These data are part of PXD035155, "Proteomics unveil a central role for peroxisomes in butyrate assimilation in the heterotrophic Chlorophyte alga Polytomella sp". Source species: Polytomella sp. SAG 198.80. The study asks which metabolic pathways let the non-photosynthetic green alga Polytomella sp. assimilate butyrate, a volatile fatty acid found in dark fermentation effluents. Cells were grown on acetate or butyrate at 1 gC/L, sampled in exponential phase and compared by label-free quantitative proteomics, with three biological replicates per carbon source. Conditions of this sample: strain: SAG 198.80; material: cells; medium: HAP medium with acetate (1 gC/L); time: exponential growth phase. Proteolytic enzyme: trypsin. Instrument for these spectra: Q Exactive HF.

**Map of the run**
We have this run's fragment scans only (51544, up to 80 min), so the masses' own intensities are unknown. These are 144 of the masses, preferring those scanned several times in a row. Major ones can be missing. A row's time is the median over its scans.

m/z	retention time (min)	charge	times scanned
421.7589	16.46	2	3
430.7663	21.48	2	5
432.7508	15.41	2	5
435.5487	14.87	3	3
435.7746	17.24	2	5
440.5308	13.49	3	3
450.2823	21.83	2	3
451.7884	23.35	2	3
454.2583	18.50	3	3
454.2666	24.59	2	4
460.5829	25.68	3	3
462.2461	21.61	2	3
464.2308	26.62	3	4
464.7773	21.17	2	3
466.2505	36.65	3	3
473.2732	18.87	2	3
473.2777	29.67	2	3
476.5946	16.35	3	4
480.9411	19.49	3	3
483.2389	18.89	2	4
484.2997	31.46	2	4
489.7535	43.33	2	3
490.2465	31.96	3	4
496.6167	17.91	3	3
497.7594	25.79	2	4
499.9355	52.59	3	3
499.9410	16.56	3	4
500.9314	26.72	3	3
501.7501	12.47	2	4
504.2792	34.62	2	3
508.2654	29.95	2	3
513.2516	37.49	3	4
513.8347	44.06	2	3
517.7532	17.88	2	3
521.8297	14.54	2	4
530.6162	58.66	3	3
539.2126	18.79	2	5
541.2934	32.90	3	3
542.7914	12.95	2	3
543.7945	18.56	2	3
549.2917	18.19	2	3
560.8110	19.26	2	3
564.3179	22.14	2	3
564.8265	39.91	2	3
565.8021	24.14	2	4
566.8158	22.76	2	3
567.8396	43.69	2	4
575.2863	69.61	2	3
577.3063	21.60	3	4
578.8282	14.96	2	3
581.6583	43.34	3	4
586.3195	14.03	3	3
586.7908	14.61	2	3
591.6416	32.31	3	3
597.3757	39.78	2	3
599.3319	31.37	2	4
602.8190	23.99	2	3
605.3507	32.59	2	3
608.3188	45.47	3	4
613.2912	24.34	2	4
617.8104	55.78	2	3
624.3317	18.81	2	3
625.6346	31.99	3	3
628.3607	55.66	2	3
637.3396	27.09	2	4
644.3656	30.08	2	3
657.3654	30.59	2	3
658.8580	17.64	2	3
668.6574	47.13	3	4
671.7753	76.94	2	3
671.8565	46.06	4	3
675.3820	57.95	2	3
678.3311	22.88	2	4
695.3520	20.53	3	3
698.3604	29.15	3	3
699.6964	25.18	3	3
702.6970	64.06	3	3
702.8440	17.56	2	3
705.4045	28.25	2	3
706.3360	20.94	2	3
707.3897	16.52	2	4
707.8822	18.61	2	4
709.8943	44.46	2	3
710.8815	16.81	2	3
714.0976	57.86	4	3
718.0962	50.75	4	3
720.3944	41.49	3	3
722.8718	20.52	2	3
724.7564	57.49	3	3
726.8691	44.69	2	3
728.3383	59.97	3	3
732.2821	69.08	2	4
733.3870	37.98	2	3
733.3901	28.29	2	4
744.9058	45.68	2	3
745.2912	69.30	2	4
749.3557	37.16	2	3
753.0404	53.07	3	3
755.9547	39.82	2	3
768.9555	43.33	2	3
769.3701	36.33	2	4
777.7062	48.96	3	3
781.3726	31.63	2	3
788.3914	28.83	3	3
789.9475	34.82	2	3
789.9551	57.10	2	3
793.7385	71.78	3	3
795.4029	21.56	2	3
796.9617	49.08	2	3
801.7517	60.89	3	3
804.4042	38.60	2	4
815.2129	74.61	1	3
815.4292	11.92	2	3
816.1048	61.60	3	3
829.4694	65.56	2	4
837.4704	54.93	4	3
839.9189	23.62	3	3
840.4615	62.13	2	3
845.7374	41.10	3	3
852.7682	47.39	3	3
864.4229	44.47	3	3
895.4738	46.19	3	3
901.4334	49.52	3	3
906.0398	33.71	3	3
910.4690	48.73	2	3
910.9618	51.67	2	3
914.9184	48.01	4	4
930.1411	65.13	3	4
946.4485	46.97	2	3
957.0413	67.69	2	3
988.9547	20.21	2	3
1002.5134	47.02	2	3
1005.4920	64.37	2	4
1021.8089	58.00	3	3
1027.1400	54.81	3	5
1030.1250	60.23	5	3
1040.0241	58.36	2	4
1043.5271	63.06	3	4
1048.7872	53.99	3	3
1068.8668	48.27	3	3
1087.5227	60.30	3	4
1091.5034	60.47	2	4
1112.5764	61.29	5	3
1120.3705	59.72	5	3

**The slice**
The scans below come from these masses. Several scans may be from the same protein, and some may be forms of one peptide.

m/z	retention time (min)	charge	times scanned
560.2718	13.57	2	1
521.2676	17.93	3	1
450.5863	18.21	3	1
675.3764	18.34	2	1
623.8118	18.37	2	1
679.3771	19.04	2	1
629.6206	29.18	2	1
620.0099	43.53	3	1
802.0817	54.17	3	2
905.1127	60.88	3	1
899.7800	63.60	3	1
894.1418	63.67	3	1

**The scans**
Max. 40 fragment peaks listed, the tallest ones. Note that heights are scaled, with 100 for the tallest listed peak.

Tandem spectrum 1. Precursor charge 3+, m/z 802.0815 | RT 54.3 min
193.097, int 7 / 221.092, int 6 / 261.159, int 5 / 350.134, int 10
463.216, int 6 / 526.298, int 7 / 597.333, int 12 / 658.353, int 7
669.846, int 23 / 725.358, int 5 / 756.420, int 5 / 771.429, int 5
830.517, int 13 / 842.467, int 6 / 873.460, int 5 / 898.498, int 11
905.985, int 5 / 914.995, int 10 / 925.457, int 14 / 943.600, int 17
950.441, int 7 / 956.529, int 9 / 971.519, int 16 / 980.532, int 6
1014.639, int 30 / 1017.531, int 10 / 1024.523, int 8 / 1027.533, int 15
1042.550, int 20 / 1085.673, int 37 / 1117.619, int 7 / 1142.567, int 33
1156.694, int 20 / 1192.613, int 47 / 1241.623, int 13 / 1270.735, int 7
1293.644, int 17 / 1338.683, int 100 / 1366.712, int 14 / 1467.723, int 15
Best candidate: GYEILFLTEPVDESTIAHLEK
Confidence: secure, 99%
From: Heat shock protein 90 (PPAR00522_LOCUS21961, A0A7S0YTP6, Polytomella parva)
Labelled peaks:
193.097 a2
221.092 b2
261.159 internal LF
350.134 b3
463.216 b4
526.298 y4
597.333 y5
669.846 y12 2+
725.358 y13-H2O 2+
898.498 y8
971.519 y17 2+
1027.533 y9
1142.567 y10
1241.623 y11
1338.683 y12
1467.723 y13
Likely also present: AETFLAEALGLSEPR (2+, m/z 802.42): y6 658.353, y7 771.429, y8 842.467, y10 1042.550

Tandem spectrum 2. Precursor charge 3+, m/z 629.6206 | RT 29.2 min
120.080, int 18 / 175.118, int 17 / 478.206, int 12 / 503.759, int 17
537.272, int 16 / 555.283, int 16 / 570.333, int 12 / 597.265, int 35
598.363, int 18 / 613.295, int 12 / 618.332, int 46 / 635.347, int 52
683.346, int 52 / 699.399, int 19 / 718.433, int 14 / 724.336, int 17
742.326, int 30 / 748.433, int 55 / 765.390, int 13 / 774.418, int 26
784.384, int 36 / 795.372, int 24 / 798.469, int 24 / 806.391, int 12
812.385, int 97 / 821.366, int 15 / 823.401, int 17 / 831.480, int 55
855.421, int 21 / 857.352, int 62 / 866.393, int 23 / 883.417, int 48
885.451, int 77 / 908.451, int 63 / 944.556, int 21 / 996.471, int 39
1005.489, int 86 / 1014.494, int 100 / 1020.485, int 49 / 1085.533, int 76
Best candidate: RPEATQEAFDEDGFFK
Confidence: probable, 90%
From: AMP-dependent synthetase/ligase domain-containing protein (PPAR00522_LOCUS19134, A0A7S0YMV6, Polytomella parva)
Labelled peaks:
120.080 imm F
537.272 b5-H2O
555.283 b5
613.295 y5
683.346 b6
724.336 y6-H2O
742.326 y6
784.384 a7
795.372 b7-NH3
812.385 b7
855.421 a8
857.352 y7
866.393 b8-NH3
883.417 b8

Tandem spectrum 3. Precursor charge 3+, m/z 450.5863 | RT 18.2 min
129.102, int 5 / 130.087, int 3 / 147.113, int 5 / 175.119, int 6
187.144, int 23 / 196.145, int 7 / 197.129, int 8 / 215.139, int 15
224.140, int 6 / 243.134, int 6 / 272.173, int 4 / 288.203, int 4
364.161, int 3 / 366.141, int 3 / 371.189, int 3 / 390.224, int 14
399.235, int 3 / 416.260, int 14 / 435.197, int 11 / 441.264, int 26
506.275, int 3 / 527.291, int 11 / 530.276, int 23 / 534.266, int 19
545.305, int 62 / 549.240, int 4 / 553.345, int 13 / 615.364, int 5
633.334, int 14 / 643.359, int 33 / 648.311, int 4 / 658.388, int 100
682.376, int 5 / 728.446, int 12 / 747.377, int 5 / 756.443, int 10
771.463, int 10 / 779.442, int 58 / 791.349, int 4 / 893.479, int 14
Best candidate: TLELNPEHAVVK
Confidence: secure, 99%
From: Heat shock protein 90 (PPAR00522_LOCUS21961, A0A7S0YTP6, Polytomella parva)
Labelled peaks:
129.102 y1-H2O
130.087 y1-NH3
147.113 y1
187.144 a2
197.129 b2-H2O
215.139 b2
364.161 internal PEH
390.224 y7 2+
435.197 internal PEHA
534.266 internal PEHAV
553.345 y5
633.334 internal PEHAVV
779.442 y7
893.479 y8

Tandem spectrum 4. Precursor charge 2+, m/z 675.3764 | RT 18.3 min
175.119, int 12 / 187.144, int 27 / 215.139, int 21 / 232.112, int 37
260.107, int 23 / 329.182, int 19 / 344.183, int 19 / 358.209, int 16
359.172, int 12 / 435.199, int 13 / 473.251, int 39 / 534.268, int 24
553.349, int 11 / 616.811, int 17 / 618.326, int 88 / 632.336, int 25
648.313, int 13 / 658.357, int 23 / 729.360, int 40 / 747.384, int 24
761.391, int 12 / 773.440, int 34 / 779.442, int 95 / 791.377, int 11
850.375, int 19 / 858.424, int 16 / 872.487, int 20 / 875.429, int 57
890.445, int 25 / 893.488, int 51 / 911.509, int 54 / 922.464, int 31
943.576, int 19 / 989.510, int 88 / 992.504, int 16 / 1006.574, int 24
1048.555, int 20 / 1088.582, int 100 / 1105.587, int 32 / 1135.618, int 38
The same neutral mass as scan 3, in a different charge state and at about the same time. Shared peaks include scan 3's b2, y5, y7 and y8.
Best candidate: TLELNPEHAVVK
Confidence: probable, 90%
From: Heat shock protein 90 (PPAR00522_LOCUS21961, A0A7S0YTP6, Polytomella parva)
Labelled peaks:
187.144 a2
215.139 b2
344.183 b3
435.199 internal PEHA
534.268 internal PEHAV
553.349 y5
779.442 y7
893.488 y8
1006.574 y9
1135.618 y10
Likely also present: C[+57.0215]VVIEQPYGGPK (2+, m/z 673.84): b2 260.107, y4 358.209, y6 618.326, b6 729.360, y8 875.429

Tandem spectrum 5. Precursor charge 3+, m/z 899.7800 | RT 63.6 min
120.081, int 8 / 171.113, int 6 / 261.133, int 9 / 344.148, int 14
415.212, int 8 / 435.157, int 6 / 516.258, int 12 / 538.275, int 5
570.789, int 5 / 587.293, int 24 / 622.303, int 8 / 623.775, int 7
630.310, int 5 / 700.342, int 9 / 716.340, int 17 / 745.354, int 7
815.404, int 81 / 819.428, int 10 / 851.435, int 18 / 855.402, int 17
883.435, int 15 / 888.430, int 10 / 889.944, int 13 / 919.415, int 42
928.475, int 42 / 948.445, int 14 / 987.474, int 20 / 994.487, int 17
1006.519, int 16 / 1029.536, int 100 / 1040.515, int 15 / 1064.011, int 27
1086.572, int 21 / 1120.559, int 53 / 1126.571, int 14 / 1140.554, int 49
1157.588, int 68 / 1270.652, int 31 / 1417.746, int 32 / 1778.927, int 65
Best candidate: VAVNTAM[+15.9949]TDPYTFLQTIVEATHMK
Confidence: probable, 90%
From: Coatomer subunit beta (PPAR00522_LOCUS18182, A0A7S0VMM7, Polytomella parva)
Labelled peaks:
120.081 imm F
171.113 b2
415.212 y3
516.258 y4
570.789 y10-NH3 2+
587.293 y5
716.340 y6
815.404 y7
889.944 y15 2+
919.415 b9
928.475 y8
1029.536 y9
1140.554 y10-NH3
1157.588 y10
1417.746 y12
1778.927 y15

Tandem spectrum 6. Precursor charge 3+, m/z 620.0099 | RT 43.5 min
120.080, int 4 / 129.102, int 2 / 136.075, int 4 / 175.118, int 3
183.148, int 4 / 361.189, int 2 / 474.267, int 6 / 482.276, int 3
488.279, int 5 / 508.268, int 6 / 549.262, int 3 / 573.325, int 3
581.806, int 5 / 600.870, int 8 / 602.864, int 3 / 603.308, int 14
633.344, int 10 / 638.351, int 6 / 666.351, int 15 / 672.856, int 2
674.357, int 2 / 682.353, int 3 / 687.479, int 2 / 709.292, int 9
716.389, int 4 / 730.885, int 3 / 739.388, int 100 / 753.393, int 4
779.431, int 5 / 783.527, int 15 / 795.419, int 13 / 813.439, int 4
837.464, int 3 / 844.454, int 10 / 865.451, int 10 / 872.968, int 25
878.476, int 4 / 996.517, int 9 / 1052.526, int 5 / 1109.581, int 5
Best candidate: LGPLPDRLPYYVIEGR
Confidence: secure, 99%
From: AMP-dependent synthetase/ligase domain-containing protein (PPAR00522_LOCUS19134, A0A7S0YMV6, Polytomella parva)
Labelled peaks:
136.075 imm Y
175.118 y1
361.189 y3
474.267 y4
573.325 y5
633.344 y10 2+
682.353 y11-NH3 2+
730.885 y12-NH3 2+
739.388 y12 2+
844.454 y14 2+
872.968 y15 2+
996.517 y8
1109.581 y9

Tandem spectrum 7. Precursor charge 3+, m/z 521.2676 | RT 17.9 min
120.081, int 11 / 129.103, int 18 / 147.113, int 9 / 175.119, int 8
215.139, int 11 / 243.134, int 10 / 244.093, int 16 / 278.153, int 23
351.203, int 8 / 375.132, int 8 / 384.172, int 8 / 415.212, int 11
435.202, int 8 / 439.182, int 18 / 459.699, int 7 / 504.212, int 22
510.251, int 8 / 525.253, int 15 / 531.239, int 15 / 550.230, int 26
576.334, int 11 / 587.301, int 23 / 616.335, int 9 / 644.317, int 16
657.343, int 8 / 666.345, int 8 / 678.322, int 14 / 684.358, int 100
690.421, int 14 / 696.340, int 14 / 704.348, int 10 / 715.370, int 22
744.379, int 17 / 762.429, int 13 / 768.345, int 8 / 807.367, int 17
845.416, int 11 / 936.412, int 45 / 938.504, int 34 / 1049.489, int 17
Best candidate: GLKDVLEEKDMER
Confidence: secure, 99%
From: Heat shock protein 90 (PPAR00522_LOCUS21961, A0A7S0YTP6, Polytomella parva)
Labelled peaks:
175.119 y1
435.202 y3
459.699 y7-H2O 2+
504.212 internal EKDM
525.253 y8 2+
550.230 y4
678.322 y5
696.340 y11 2+
744.379 y12-NH3 2+
807.367 y6
936.412 y7
1049.489 y8

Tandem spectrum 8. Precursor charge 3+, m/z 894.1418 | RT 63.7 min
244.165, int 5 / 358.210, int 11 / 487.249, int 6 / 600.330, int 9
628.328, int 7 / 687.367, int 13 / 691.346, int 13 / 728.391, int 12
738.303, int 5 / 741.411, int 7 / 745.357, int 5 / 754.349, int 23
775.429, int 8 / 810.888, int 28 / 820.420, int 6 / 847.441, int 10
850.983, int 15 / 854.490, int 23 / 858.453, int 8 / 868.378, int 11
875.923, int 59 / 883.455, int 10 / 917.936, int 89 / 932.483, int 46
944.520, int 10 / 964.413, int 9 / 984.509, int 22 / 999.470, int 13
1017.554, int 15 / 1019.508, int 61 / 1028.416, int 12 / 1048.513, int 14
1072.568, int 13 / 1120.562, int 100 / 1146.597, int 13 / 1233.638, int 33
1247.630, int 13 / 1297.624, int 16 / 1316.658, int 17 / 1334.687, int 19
Best candidate: AKDLAELLYETSLITSGFQLENPK
Confidence: secure, 99%
From: Heat shock protein 90 (PPAR00522_LOCUS21961, A0A7S0YTP6, Polytomella parva)
Labelled peaks:
244.165 y2
358.210 y3
487.249 y4
600.330 y5
628.328 b6
728.391 y6
741.411 b7
854.490 b8
932.483 y8
1017.554 b9
1019.508 y9
1120.562 y10
1146.597 b10
1233.638 y11
1247.630 b11
1316.658 b12-H2O
1334.687 b12

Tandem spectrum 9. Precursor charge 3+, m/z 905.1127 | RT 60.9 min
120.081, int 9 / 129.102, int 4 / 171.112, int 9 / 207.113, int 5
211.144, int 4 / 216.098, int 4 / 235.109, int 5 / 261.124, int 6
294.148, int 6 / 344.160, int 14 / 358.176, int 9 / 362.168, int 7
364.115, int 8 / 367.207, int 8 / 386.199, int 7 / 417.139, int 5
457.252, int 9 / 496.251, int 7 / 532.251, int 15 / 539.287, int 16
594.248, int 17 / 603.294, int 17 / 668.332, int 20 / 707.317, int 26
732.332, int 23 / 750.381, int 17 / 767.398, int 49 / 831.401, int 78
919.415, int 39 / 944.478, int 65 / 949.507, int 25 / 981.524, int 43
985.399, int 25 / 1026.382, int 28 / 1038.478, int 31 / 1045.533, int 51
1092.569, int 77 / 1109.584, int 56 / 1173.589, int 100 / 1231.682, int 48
Relative to scan 5, the neutral mass is about 16.00 Da heavier. The peaks in common include that scan's b2 and b9. Moved by the same mass: that scan's y4 to 532.251, y5 to 603.294, y6 to 732.332, y7 to 831.401, y8 to 944.478.
Best candidate: VAVNTAM[+15.9949]TDPYTFLQTIVEATHM[+15.9949]K
Confidence: probable, 90%
From: Coatomer subunit beta (PPAR00522_LOCUS18182, A0A7S0VMM7, Polytomella parva)
Labelled peaks:
120.081 imm F
129.102 y1-H2O
171.112 b2
216.098 internal NT
261.124 internal PY
294.148 y2
344.160 internal PYT-H2O
362.168 internal PYT
364.115 internal M[+15.9949]TD
367.207 y3-CH4SO
386.199 internal AVNT
532.251 y4
539.287 b6-NH3
603.294 y5
668.332 y6-CH4SO
732.332 y6
750.381 internal PYTFLQ
767.398 y7-CH4SO
831.401 y7
919.415 b9
944.478 y8
1045.533 y9
1109.584 y10-CH4SO
1173.589 y10

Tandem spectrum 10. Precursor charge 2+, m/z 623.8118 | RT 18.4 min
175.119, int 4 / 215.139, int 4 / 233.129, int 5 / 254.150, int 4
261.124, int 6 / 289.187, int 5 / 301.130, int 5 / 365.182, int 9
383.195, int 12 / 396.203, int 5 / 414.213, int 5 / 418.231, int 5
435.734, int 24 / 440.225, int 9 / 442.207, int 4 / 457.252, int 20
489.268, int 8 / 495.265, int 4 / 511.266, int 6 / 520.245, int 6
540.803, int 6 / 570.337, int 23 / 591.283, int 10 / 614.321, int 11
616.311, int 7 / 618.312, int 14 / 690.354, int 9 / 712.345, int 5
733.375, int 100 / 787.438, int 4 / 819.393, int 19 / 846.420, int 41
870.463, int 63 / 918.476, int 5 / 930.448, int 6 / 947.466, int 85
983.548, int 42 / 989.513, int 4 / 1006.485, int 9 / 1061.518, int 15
Best candidate: EGITLDEAEAAK
Confidence: secure, 99%
From: Heat shock protein 90 (PPAR00522_LOCUS21961, A0A7S0YTP6, Polytomella parva)
Labelled peaks:
289.187 y3
383.195 b4-H2O
418.231 y4
489.268 y5
618.312 y6
846.420 y8
930.448 y9-NH3
947.466 y9

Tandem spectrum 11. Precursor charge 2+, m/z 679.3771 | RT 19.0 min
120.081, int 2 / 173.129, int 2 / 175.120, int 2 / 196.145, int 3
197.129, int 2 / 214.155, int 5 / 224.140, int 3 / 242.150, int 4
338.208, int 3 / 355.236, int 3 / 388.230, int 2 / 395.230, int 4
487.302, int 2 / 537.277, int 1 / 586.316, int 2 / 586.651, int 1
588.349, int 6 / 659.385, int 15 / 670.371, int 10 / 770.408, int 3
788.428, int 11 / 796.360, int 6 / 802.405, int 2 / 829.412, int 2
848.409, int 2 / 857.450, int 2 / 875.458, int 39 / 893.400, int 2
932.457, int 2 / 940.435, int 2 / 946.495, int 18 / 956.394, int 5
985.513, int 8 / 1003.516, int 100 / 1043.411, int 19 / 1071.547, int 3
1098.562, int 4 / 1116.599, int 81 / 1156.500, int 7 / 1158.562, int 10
Best candidate: QLIGASEATVVNR
Confidence: secure, 99%
From: Coatomer subunit beta (PPAR00522_LOCUS18182, A0A7S0VMM7, Polytomella parva)
Labelled peaks:
175.120 y1
214.155 a2
224.140 b2-H2O
242.150 b2
338.208 b3-NH3
355.236 b3
388.230 y3
395.230 b4-NH3
487.302 y4
588.349 y5
659.385 y6
670.371 p-H2O 2+
770.408 b8
788.428 y7
857.450 y8-H2O
875.458 y8
946.495 y9
985.513 y10-H2O
1003.516 y10
1116.599 y11

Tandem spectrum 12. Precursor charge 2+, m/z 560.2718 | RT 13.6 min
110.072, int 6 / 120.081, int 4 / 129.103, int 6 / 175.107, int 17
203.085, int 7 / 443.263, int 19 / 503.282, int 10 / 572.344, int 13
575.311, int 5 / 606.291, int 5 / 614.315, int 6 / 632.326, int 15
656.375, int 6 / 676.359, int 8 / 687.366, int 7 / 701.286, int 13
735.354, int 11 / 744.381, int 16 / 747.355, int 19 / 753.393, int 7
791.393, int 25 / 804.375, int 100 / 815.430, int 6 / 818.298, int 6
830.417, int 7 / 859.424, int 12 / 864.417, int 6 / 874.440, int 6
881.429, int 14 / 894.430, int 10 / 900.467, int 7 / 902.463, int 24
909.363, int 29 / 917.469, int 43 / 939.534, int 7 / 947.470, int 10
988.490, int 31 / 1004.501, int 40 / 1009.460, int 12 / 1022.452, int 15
Best candidate: MAIGDEGAVEK
Confidence: secure, 99%
From: Heat shock protein 90 (PPAR00522_LOCUS21961, A0A7S0YTP6, Polytomella parva)
Labelled peaks:
129.103 y1-H2O
203.085 b2
503.282 y5
614.315 y6-H2O
632.326 y6
747.355 y7
804.375 y8
917.469 y9
988.490 y10

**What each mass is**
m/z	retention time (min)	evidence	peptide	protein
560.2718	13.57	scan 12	MAIGDEGAVEK	Heat shock protein 90 (A0A7S0YTP6)
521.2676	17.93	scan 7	GLKDVLEEKDMER	Heat shock protein 90 (A0A7S0YTP6)
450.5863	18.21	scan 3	TLELNPEHAVVK	Heat shock protein 90 (A0A7S0YTP6)
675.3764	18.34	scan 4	TLELNPEHAVVK	Heat shock protein 90 (A0A7S0YTP6)
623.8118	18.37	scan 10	EGITLDEAEAAK	Heat shock protein 90 (A0A7S0YTP6)
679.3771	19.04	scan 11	QLIGASEATVVNR	Coatomer subunit beta (A0A7S0VMM7)
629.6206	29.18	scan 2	RPEATQEAFDEDGFFK	AMP-dependent synthetase/ligase domain-containing protein (A0A7S0YMV6)
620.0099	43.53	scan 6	LGPLPDRLPYYVIEGR	AMP-dependent synthetase/ligase domain-containing protein (A0A7S0YMV6)
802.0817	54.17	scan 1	GYEILFLTEPVDESTIAHLEK	Heat shock protein 90 (A0A7S0YTP6)
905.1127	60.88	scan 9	VAVNTAM[+15.9949]TDPYTFLQTIVEATHM[+15.9949]K	Coatomer subunit beta (A0A7S0VMM7)
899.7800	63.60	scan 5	VAVNTAM[+15.9949]TDPYTFLQTIVEATHMK	Coatomer subunit beta (A0A7S0VMM7)
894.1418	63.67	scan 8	AKDLAELLYETSLITSGFQLENPK	Heat shock protein 90 (A0A7S0YTP6)

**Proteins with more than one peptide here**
- Scans 1, 3, 4, 7, 8, 10 and 12: 6 peptides of Heat shock protein 90 (PPAR00522_LOCUS21961, A0A7S0YTP6, Polytomella parva). These scans cover residues 424-444, 456-467, 539-587 and 599-609 of its 613 residues.
- Scans 2 and 6: 2 peptides of AMP-dependent synthetase/ligase domain-containing protein (PPAR00522_LOCUS19134, A0A7S0YMV6, Polytomella parva). These scans cover residues 155-170 and 179-194 of its 309 residues.
- Scans 5, 9 and 11: 2 peptides of Coatomer subunit beta (PPAR00522_LOCUS18182, A0A7S0VMM7, Polytomella parva). These scans cover residues 84-96 and 522-545 of its 634 residues.